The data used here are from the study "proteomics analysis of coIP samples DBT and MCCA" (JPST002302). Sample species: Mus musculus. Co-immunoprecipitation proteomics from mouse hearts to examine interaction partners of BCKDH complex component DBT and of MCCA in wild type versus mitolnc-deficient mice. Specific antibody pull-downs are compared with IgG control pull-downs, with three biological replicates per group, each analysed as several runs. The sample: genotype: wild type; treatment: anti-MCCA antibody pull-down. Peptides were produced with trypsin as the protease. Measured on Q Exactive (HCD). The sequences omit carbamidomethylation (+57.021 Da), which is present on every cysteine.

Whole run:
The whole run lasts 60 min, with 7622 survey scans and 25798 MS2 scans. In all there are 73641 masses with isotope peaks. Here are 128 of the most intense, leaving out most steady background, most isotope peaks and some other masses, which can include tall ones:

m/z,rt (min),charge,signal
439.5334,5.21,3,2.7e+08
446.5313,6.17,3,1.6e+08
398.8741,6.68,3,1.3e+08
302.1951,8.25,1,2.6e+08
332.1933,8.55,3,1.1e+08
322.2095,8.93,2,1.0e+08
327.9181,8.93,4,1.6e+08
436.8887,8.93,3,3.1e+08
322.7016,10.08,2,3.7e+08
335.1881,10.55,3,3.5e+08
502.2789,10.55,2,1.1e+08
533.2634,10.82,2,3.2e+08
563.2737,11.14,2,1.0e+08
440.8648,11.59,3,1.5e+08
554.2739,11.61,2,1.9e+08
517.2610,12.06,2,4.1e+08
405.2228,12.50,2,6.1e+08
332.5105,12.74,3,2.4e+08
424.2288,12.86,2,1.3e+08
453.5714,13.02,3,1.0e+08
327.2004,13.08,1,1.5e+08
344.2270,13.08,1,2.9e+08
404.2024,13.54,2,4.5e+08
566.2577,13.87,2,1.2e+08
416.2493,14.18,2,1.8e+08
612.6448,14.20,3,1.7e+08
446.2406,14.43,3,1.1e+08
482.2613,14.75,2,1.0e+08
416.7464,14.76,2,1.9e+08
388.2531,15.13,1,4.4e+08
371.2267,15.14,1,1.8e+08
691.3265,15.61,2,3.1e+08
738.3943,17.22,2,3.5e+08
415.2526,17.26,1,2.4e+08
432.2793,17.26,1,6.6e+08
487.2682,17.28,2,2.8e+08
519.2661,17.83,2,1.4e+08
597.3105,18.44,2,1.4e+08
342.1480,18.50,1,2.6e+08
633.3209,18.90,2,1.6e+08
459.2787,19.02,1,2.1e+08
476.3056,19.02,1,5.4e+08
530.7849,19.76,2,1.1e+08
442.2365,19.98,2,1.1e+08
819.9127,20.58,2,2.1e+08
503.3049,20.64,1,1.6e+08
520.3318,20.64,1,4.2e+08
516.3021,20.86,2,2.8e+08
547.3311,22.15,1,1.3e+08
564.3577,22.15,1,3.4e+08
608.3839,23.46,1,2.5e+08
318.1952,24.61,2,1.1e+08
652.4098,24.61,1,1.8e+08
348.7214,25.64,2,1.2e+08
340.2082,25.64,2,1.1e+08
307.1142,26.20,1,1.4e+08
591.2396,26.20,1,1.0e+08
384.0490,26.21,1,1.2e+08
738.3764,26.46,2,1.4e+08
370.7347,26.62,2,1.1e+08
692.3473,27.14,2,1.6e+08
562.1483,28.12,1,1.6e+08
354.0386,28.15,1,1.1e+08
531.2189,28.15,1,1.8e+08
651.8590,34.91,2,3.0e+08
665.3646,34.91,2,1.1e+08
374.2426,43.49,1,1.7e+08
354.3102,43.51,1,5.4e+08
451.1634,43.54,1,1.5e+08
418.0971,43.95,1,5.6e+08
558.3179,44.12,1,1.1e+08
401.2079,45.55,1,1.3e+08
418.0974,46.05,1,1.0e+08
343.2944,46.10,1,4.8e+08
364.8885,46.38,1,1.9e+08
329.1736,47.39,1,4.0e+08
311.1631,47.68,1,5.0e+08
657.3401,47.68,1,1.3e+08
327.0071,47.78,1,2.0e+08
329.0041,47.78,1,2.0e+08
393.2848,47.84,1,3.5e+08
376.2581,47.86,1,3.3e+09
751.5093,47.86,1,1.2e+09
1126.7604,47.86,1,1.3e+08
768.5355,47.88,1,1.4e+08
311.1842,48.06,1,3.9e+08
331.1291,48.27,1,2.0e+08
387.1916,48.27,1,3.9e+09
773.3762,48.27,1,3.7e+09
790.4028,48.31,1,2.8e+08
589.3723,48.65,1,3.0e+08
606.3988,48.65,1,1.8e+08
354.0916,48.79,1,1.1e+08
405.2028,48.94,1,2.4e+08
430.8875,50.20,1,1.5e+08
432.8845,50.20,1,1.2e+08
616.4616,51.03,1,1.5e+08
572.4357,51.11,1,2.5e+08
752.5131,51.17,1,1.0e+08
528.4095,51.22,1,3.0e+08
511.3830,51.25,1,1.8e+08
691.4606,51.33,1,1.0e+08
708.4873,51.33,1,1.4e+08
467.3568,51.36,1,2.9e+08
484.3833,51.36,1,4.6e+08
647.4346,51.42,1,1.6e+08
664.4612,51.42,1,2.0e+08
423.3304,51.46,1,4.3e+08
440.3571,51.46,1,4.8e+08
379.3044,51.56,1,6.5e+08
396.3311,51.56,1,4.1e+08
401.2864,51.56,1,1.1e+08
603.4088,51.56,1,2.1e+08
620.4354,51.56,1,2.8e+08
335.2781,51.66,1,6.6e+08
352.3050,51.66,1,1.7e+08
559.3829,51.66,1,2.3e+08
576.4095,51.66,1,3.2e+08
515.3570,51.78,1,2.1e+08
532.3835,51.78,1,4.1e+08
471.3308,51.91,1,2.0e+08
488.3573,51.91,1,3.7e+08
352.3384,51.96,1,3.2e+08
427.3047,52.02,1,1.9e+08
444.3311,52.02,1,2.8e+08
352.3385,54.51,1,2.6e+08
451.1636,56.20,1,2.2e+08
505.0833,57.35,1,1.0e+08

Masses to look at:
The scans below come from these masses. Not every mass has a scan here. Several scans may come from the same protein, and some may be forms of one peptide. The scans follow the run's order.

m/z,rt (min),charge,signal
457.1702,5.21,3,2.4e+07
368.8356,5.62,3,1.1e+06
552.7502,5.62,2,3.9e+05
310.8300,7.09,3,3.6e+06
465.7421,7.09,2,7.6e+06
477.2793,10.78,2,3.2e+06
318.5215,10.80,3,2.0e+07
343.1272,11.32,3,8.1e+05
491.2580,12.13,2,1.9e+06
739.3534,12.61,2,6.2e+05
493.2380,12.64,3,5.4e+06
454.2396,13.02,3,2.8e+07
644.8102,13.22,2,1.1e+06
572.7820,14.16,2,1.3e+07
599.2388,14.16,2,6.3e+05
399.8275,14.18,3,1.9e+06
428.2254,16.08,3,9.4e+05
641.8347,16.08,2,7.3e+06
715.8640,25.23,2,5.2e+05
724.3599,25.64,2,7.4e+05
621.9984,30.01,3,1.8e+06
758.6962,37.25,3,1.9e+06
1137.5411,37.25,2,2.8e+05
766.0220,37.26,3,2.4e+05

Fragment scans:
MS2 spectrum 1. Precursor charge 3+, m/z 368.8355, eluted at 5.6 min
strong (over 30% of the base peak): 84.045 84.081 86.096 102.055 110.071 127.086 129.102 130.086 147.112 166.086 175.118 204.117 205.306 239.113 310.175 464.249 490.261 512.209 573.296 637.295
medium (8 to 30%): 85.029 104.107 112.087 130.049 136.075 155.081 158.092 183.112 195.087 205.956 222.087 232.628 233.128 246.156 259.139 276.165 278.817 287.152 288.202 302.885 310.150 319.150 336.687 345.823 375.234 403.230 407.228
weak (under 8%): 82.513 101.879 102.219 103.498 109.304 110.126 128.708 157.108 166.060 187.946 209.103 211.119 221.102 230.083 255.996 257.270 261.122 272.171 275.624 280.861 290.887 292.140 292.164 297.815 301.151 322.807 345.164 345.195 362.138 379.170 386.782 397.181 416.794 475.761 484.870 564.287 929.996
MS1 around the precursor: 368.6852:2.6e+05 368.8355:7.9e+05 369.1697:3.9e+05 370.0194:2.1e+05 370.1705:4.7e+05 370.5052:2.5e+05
Ranked matches:
- THASDEGPYK (0.99)
Protein: Titin (Ttn, A2ASS6)
Fragment matches:
84.081: K-NH3 immonium
84.045: E-H2O immonium
129.102: y1-H2O
102.055: E immonium
239.113: b2
110.071: H immonium
512.209: b5
147.112: y1
310.175: y2
204.117: y3++
130.086: y1-NH3
464.249: y4
310.150: b3
407.228: y3
136.075: Y immonium
232.628: y4++
211.119: a2
292.164: y2-H2O
292.140: b3-H2O
397.181: b4
221.102: b2-H2O
379.170: b4-H2O

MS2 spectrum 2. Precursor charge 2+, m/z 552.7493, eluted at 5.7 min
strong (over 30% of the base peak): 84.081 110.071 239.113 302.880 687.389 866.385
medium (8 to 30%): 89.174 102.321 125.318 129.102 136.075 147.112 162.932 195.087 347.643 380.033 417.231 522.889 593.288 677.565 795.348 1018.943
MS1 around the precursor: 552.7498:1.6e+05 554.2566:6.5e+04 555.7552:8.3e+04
Ranked matches:
- THASDEGPYK (0.90)
Protein: Titin (Ttn, A2ASS6)
Fragment matches:
110.071: H immonium
84.081: K-NH3 immonium
239.113: b2
866.385: y8
129.102: y1-H2O
795.348: y7
593.288: y5
147.112: y1
136.075: Y immonium

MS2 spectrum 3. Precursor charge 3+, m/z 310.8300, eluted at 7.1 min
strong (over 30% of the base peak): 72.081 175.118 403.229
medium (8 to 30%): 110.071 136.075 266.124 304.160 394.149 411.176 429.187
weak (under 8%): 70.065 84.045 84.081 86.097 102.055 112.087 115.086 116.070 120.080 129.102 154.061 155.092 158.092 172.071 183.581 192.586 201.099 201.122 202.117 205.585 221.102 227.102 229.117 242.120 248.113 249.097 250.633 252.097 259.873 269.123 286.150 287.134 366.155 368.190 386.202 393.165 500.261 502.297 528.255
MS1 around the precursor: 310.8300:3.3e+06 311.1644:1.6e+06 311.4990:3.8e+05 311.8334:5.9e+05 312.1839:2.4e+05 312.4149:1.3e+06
Ranked matches:
- HQYVVER (0.98)
Protein: Titin (Ttn, A2ASS6)
Fragment matches:
72.081: V immonium
403.229: y3
175.118: y1
411.176: b3-H2O
266.124: b2
429.187: b3
304.160: y2
136.075: Y immonium
110.071: H immonium
249.097: b2-NH3
287.134: y2-NH3
248.113: b2-H2O
286.150: y2-H2O
201.122: int. VE-CO
528.255: b4
229.117: int. VE
158.092: y1-NH3
112.087: R-NH3 immonium
102.055: E immonium
84.045: E-H2O immonium
202.117: y3++
386.202: y3-NH3
502.297: y4
500.261: a4

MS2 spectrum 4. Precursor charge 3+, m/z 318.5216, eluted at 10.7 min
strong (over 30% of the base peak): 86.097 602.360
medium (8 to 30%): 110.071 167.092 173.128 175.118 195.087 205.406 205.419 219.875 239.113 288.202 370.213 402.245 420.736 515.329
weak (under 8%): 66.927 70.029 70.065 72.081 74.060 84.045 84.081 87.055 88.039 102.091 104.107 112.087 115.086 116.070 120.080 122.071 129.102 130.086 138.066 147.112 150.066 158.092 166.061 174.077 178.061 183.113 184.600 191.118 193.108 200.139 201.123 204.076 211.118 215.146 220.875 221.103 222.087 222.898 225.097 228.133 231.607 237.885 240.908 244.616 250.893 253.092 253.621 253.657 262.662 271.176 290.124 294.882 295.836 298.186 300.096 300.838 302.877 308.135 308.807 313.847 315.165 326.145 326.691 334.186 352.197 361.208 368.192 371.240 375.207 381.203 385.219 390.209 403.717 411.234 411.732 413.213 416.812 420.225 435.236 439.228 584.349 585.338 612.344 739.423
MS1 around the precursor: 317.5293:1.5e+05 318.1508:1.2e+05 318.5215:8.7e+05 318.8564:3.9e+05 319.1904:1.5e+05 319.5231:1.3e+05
Ranked matches:
- LTHSLNIR (0.99)
Protein: Titin (Ttn, A2ASS6)
Fragment matches:
86.097: L/I immonium
602.360: y5
239.113: int. TH
110.071: H immonium
370.213: y6++
175.118: y1
173.128: int. SL-CO
402.245: y3
288.202: y2
515.329: y4
420.736: y7++
411.732: y7-H2O++
326.145: int. THS
211.118: int. TH-CO
361.208: y6-H2O++
385.219: y3-NH3
87.055: N immonium
201.123: int. SL
585.338: y5-NH3
74.060: T immonium
221.103: int. TH-H2O
352.197: b3
225.097: int. HS
158.092: y1-NH3
584.349: y5-H2O
112.087: R-NH3 immonium
200.139: int. LN-CO
439.228: b4
228.133: int. LN
271.176: y2-NH3
411.234: a4
308.135: int. THS-H2O
334.186: b3-H2O
183.113: int. SL-H2O
739.423: y6
315.165: int. SLN

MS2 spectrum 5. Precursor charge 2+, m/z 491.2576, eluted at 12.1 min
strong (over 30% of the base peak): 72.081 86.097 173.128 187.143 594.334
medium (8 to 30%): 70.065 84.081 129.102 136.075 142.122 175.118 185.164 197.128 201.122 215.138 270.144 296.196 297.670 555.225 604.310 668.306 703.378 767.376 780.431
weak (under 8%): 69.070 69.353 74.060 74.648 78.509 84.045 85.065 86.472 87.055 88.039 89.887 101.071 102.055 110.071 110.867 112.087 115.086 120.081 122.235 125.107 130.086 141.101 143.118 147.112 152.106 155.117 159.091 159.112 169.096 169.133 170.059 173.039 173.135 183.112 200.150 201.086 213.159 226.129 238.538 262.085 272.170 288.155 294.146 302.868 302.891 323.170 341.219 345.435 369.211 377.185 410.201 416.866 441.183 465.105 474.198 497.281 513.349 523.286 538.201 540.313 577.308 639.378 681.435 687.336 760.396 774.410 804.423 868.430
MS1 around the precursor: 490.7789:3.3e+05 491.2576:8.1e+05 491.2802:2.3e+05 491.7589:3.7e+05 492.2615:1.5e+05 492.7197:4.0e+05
Ranked matches:
- LTVLNM[Oxidation]M[Oxidation]K (0.99)
Protein: Titin (Ttn, A2ASS6)
Fragment matches:
86.097: L/I immonium
72.081: V immonium
187.143: a2
84.081: K-NH3 immonium
215.138: b2
129.102: y1-H2O
555.225: y4
197.128: b2-H2O
604.310: y5-CH4SO
668.306: y5
703.378: y6-CH4SO
296.196: b3-H2O
767.376: y6
130.086: y1-NH3
147.112: y1
74.060: T immonium
294.146: y2
868.430: y7
87.055: N immonium
804.423: y7-CH4SO
377.185: y3-CH4SO
441.183: y3
538.201: y4-NH3

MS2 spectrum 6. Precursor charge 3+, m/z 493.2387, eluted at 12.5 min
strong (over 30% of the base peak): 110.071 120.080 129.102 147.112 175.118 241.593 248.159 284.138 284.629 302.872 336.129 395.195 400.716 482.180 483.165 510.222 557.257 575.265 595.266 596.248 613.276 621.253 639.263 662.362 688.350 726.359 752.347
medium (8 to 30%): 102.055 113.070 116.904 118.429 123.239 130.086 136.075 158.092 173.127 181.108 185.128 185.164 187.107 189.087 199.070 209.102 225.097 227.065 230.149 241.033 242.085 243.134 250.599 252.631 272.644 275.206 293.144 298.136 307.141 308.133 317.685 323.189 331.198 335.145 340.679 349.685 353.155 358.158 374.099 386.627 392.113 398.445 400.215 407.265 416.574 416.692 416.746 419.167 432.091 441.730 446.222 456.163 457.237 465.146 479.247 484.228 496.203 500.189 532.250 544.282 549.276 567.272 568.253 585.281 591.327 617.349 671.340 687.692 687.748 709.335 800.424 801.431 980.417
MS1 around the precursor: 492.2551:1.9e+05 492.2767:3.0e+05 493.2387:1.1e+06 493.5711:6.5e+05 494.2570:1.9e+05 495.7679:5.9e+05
Ranked matches:
- QSHM[Oxidation]LLIEDM[Oxidation]TK (0.99)
Protein: Titin (Ttn, A2ASS6)
Fragment matches:
483.165: b4-NH3
639.263: y5
688.350: y6-CH4SO
596.248: b5-NH3
110.071: H immonium
575.265: y5-CH4SO
129.102: y1-H2O
752.347: y6
510.222: y4
613.276: b5
147.112: y1
248.159: y2
241.593: b4-H2O++
662.362: b6-CH4SO
482.180: b4-H2O
336.129: b3-NH3
595.266: b5-H2O
395.195: y3
726.359: b6
621.253: y5-H2O
446.222: y4-CH4SO
130.086: y1-NH3
331.198: y3-CH4SO
353.155: b3
500.189: b4
298.136: b5-H2O++
230.149: y2-H2O
102.055: E immonium
709.335: b6-NH3
225.097: int. SH
335.145: b3-H2O
801.431: y7-CH4SO
549.276: b5-CH4SO
374.099: int. EDM[Oxidation]-H2O
392.113: int. EDM[Oxidation]
250.599: b4++
242.085: b4-NH3++
307.141: b5++
585.281: a5
199.070: b2-NH3
243.134: int. IE
358.158: int. IED

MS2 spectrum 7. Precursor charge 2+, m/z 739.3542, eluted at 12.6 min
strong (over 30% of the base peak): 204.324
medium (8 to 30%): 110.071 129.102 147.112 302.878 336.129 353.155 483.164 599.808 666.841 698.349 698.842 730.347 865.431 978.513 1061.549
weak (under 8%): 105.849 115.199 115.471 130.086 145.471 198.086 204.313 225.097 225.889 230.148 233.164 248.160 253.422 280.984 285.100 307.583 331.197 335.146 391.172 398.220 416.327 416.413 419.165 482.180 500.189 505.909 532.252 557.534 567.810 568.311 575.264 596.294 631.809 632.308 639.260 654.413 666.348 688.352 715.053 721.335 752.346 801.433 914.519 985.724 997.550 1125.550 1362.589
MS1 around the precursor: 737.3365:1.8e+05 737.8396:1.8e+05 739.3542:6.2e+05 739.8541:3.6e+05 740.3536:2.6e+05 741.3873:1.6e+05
The same neutral mass as scan 6, in a different charge state and at about the same time. The peaks in common include that scan's b3, b4, y1, y2, y5 and y6.
Ranked matches:
- QSHM[Oxidation]LLIEDM[Oxidation]TK (0.99)
Protein: Titin (Ttn, A2ASS6)
Fragment matches:
110.071: H immonium
147.112: y1
599.808: y10-CH4SO++
730.347: precursor-H2O++
129.102: y1-H2O
483.164: b4-NH3
336.129: b3-NH3
1061.549: y9-CH4SO
865.431: y7
978.513: y8
353.155: b3
752.346: y6
639.260: y5
632.308: y10++ isotope
482.180: b4-H2O
248.160: y2
130.086: y1-NH3
801.433: y7-CH4SO
500.189: b4
631.809: y10++
331.197: y3-CH4SO
914.519: y8-CH4SO
230.148: y2-H2O
198.086: b2-H2O
688.352: y6-CH4SO
575.264: y5-CH4SO
335.146: b3-H2O
1125.550: y9

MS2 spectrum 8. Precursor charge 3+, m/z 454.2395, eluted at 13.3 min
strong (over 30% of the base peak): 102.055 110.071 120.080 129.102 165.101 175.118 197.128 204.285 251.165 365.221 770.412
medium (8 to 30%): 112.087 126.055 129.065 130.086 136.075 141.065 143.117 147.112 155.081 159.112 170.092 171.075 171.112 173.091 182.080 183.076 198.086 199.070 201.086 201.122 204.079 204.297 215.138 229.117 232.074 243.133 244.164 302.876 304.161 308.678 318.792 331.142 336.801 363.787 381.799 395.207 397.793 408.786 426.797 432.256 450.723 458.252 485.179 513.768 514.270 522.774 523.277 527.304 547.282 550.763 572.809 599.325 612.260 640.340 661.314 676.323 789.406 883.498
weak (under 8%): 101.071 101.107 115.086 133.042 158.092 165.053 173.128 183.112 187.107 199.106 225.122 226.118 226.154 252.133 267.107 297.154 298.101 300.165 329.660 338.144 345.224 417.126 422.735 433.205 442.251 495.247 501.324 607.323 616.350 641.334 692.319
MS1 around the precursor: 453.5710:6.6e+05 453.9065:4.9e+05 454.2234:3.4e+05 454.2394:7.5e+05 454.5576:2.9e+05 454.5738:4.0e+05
Ranked matches:
- FCAVISGRPQ[Deamidated]PK (0.75)
Protein: Titin (Ttn, A2ASS6), if the peptide is right
Fragment matches:
120.080: F immonium
129.102: y1-H2O
770.412: y7
883.498: y8
244.164: y2
147.112: y1
130.086: y1-NH3
112.087: R-NH3 immonium
550.763: b10-NH3++
527.304: y10++
133.042: C(cam) immonium
442.251: y8++
607.323: y11++
187.107: y3++
101.107: K immonium
226.154: y2-H2O

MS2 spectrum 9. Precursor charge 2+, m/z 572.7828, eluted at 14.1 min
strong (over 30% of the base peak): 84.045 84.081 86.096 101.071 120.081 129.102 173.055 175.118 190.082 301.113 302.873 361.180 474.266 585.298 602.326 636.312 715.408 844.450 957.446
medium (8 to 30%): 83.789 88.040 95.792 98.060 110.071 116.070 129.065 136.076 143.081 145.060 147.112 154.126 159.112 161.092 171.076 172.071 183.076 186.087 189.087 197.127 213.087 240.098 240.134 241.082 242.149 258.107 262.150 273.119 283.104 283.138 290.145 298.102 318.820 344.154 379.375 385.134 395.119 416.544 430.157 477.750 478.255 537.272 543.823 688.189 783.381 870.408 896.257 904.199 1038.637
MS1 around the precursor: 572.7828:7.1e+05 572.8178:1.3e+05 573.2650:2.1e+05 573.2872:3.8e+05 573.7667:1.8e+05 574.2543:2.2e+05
Ranked matches:
- DGQELQIADR (0.99)
Protein: Titin (Ttn, A2ASS6)
Fragment matches:
715.408: y6
844.450: y7
175.118: y1
474.266: y4
86.096: L/I immonium
101.071: Q immonium
602.326: y5
84.045: E-H2O immonium
361.180: y3
301.113: b3
173.055: b2
585.298: y5-NH3
430.157: b4
88.040: a1
258.107: int. QE
145.060: a2
283.104: b3-H2O
242.149: int. LQ
273.119: a3
290.145: y2
240.098: int. QE-H2O
186.087: int. GQ
477.750: y8-H2O++
344.154: y3-NH3

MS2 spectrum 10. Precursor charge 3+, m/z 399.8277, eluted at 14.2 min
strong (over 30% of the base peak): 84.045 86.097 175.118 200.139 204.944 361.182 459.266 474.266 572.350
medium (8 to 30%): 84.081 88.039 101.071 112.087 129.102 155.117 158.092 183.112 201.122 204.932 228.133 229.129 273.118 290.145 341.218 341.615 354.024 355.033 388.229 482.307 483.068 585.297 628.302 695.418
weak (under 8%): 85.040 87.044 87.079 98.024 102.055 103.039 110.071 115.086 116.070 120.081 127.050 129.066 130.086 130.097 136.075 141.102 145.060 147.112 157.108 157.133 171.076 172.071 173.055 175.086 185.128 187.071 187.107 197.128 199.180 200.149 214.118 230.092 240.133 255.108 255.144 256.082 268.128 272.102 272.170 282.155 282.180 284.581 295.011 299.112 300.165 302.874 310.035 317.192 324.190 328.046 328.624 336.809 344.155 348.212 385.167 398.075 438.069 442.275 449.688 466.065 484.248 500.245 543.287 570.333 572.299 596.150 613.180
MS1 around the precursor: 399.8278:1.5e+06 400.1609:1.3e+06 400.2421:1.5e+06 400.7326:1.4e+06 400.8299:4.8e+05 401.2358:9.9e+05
Relative to scan 9, the neutral mass is about 52.91 Da heavier. The peaks in common include scan 9's y1, y2, y3 and y4. Moved by the same mass: scan 9's b3 to 354.024, b4 to 483.068.
Ranked matches:
- DGQELQIADR, carrying an iron(III) ion in place of three protons (+52.911 Da) at an undetermined site (0.90)
Protein: Titin (Ttn, A2ASS6)
Fragment matches:
86.097: L/I immonium
175.118: y1
361.182: y3
84.045: E-H2O immonium
474.266: y4
88.039: D immonium
290.145: y2
158.092: y1-NH3
101.071: Q immonium
354.024: b3
585.297: y5-NH3
273.118: y2-NH3
483.068: b4
112.087: R-NH3 immonium
102.055: E immonium
596.150: b5
344.155: y3-NH3
157.108: y1-H2O
282.155: y7+++

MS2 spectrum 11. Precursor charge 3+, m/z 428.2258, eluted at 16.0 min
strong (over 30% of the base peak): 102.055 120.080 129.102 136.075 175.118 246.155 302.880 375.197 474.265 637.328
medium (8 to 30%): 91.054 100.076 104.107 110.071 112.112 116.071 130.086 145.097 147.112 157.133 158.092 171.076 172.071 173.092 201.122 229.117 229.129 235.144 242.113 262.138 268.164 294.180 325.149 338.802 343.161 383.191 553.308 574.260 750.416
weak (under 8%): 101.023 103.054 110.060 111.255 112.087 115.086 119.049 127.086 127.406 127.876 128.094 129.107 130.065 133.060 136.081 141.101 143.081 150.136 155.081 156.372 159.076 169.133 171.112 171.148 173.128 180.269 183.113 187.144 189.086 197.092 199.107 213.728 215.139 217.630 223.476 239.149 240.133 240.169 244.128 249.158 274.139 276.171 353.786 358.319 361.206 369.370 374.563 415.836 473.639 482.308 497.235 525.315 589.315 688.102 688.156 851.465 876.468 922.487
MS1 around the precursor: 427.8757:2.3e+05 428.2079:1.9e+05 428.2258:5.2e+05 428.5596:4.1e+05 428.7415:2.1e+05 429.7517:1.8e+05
Ranked matches:
- ATSTATLYVEAR (0.99)
Protein: Titin (Ttn, A2ASS6)
Fragment matches:
136.075: Y immonium
246.155: y2
474.265: y4
637.328: y5
375.197: y3
175.118: y1
102.055: E immonium
145.097: a2
158.092: y1-NH3
173.092: b2
242.113: b3-H2O
343.161: b4-H2O
229.129: y2-NH3
750.416: y6
155.081: b2-H2O
922.487: y8
851.465: y7
274.139: int. TAT
112.087: R-NH3 immonium

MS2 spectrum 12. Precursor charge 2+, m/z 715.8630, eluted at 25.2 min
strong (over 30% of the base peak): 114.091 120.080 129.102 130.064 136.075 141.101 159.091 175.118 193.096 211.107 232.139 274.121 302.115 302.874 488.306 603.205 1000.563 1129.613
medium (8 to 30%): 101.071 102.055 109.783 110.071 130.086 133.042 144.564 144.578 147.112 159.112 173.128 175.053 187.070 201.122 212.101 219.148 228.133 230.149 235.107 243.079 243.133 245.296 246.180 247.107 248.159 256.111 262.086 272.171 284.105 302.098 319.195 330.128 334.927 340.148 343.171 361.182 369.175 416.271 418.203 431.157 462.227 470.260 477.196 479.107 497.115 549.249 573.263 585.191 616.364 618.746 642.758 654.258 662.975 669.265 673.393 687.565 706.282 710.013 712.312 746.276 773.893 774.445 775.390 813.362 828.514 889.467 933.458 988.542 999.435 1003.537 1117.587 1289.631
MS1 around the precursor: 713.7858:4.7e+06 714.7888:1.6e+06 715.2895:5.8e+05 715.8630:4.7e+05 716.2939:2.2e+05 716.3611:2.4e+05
Ranked matches:
- [Acetyl]-VCEGDIVQLEVK (0.90)
Protein: Titin (Ttn, A2ASS6)
Fragment matches:
114.091: a1
129.102: y1-H2O
1129.613: y10
274.121: a2
1000.563: y9
488.306: y4
603.205: b5
302.115: b2
828.514: y7
102.055: E immonium
246.180: y2
147.112: y1
616.364: y5
284.105: b2-H2O
1289.631: y11
130.086: y1-NH3
133.042: C(cam) immonium
101.071: Q immonium
431.157: b3
302.098: int. EGD
585.191: b5-H2O
470.260: int. VQLE

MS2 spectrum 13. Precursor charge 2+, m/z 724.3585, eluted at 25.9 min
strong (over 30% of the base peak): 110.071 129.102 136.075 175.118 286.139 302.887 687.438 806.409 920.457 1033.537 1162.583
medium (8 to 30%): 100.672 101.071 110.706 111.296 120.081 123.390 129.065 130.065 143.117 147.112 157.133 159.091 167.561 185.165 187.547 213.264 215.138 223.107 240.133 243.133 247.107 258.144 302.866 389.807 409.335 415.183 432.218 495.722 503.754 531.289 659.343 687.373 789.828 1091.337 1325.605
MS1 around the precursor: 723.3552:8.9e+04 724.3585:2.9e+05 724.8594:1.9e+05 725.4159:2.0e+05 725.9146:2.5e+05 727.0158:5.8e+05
Ranked matches:
- DGIEINFQVQER (0.99)
Protein: Titin (Ttn, A2ASS6)
Fragment matches:
920.457: y7
175.118: y1
1033.537: y8
1162.583: y9
286.139: b3
806.409: y6
258.144: a3
415.183: b4
659.343: y5
531.289: y4
120.081: F immonium
432.218: y3
101.071: Q immonium

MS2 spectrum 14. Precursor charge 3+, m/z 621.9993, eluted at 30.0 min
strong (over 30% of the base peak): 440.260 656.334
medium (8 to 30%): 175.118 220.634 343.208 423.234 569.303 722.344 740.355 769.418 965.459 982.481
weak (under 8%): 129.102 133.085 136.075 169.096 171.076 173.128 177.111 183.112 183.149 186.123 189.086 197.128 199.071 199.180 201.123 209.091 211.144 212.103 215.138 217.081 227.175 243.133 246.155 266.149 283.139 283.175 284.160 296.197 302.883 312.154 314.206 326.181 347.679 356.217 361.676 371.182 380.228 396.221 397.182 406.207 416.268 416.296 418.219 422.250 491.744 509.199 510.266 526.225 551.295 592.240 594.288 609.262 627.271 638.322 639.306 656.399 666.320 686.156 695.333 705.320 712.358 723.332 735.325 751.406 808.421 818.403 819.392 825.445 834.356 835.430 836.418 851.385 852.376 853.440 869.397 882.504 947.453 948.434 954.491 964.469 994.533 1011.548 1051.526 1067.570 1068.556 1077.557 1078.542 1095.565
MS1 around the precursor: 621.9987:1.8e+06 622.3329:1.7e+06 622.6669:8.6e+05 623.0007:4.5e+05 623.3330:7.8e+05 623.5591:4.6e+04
Ranked matches:
- LPNANETLELLSEPPAR (0.99)
Protein: Titin (Ttn, A2ASS6)
Fragment matches:
440.260: y4
656.334: y6
982.481: b9
769.418: y7
423.234: y4-NH3
569.303: y5
740.355: b7
175.118: y1
722.344: b7-H2O
220.634: y4++
965.459: b9-NH3
343.208: y3
526.225: int. PNANE
853.440: b8
639.306: b6
1095.565: b10
882.504: y8
723.332: b7-NH3
243.133: int. LE
964.469: b9-H2O
422.250: y4-H2O
199.180: int. LL-CO
835.430: b8-H2O
1011.548: y9
751.406: y7-H2O
397.182: int. PNAN
201.123: int. LS
283.139: int. PNA
510.266: b5
189.086: int. SE-CO
215.138: int. TL
217.081: int. SE
551.295: y5-H2O
296.197: int. LLS-H2O
212.103: int. PN
836.418: b8-NH3
1078.542: b10-NH3
326.181: y3-NH3
211.144: b2
183.112: int. LS-H2O
638.322: y6-H2O
627.271: int. PNANET
825.445: a8
227.175: int. LL
266.149: int. PPA
954.491: a9
1067.570: a10
712.358: a7
356.217: int. LEL
246.155: y2
396.221: b4
197.128: int. TL-H2O
173.128: int. LS-CO
1077.557: b10-H2O
183.149: a2
314.206: int. LLS
169.096: int. PA
199.071: int. SE-H2O

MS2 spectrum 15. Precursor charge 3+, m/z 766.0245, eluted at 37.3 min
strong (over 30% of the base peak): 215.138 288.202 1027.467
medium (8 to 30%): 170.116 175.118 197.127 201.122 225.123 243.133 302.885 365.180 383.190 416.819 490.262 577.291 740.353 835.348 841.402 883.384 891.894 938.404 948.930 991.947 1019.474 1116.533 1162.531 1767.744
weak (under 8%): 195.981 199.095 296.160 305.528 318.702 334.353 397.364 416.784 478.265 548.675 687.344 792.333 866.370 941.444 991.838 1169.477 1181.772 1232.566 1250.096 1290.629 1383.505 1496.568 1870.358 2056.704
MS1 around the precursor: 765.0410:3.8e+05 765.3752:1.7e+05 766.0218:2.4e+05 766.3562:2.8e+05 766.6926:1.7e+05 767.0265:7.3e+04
Ranked matches:
- EIASLLSAEEDFQTYSSDLR, carrying a sodium ion in place of a proton (+21.982 Da) at an undetermined site (0.90)
Protein: Titin (Ttn, A2ASS6)
Fragment matches:
288.202: y2
215.138: a2
1027.467: y18++
891.894: y15++
577.291: y5
841.402: y7
835.348: y14++
175.118: y1
991.947: y17++
1116.533: y9
740.353: y6
243.133: b2
383.190: b4-H2O
883.384: y15-NH3++
225.123: b2-H2O
201.122: int. SL
490.262: y4
296.160: b3-H2O

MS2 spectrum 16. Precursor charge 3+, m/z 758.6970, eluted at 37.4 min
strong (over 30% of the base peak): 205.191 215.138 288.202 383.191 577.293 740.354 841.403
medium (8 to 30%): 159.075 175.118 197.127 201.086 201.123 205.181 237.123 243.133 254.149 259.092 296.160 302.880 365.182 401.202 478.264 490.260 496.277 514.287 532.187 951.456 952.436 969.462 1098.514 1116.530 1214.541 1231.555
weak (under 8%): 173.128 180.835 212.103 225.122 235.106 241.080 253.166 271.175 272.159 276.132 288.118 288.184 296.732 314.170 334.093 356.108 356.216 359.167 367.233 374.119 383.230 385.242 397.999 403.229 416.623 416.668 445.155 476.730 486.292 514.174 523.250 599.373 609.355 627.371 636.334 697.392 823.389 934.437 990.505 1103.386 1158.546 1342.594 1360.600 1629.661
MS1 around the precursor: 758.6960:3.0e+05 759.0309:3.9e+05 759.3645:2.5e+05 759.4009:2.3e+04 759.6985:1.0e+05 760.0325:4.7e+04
Compared with scan 15, this peptide measures about 21.98 Da lighter. Shared peaks include scan 15's b2, y1, y2, y4, y5, y6, y7 and y9.
Ranked matches:
- EIASLLSAEEDFQTYSSDLR (0.99)
Protein: Titin (Ttn, A2ASS6)
Fragment matches:
288.202: y2
841.403: y7
740.354: y6
577.293: y5
215.138: a2
383.191: b4-H2O
969.462: y8
254.149: int. IAS-H2O
496.277: b5-H2O
175.118: y1
243.133: b2
952.436: y8-NH3
296.160: b3-H2O
1116.530: y9
490.260: y4
259.092: int. EE
514.287: b5
951.456: y8-H2O
237.123: y4-NH3++
201.123: int. SL
401.202: b4
1231.555: y10
201.086: int. AE
159.075: int. AS
1098.514: y9-H2O
356.108: int. EED-H2O
1360.600: y11
225.122: b2-H2O
272.159: int. IAS
1158.546: b11
241.080: int. EE-H2O
173.128: int. SL-CO
1342.594: y11-H2O
314.170: b3
627.371: b6
276.132: int. FQ
374.119: int. EED
599.373: a6
288.118: int. SAE
445.155: int. AEED
385.242: int. IASL
823.389: y7-H2O
403.229: y3
486.292: a5
609.355: b6-H2O
271.175: y2-NH3

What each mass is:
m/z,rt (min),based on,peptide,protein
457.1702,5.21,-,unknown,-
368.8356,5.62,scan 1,THASDEGPYK,Ttn
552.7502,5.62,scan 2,THASDEGPYK,Ttn
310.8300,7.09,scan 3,HQYVVER,Ttn
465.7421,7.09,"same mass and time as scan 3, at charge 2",HQYVVER,Ttn
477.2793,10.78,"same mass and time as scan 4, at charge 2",LTHSLNIR,Ttn
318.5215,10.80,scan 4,LTHSLNIR,Ttn
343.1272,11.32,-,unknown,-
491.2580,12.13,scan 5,LTVLNM[Oxidation]M[Oxidation]K,Ttn
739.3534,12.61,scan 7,QSHM[Oxidation]LLIEDM[Oxidation]TK,Ttn
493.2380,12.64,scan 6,QSHM[Oxidation]LLIEDM[Oxidation]TK,Ttn
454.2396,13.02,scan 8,FCAVISGRPQ[Deamidated]PK (uncertain),"Ttn, if the peptide is right"
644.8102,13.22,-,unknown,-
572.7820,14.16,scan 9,DGQELQIADR,Ttn
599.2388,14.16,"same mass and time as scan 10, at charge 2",DGQELQIADR + an iron(III) ion in place of three protons (+52.911 Da) (site open),Ttn
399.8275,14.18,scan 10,DGQELQIADR with an iron(III) ion in place of three protons (+52.911 Da); the site is not settled,Ttn
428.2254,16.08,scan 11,ATSTATLYVEAR,Ttn
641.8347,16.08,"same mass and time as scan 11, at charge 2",ATSTATLYVEAR,Ttn
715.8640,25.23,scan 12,[Acetyl]-VCEGDIVQLEVK,Ttn
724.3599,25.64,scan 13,DGIEINFQVQER,Ttn
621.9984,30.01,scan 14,LPNANETLELLSEPPAR,Ttn
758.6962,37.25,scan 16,EIASLLSAEEDFQTYSSDLR,Ttn
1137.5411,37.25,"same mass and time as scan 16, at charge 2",EIASLLSAEEDFQTYSSDLR,Ttn
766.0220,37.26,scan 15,"EIASLLSAEEDFQTYSSDLR plus a sodium ion in place of a proton (+21.982 Da), site not determined",Ttn

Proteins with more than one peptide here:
- Scans 1, 2, 3, 4, 5, 6, 7, 9, 10, 11, 12, 13, 14, 15 and 16: 11 peptides of Titin (Ttn, A2ASS6). These scans cover residues 2373-2384, 2414-2425, 2513-2522, 2595-2602, 3027-3034, 3051-3062, 3099-3108, 3188-3206 and 3460-3496 of its 35213 residues. Scan 8 may belong here too.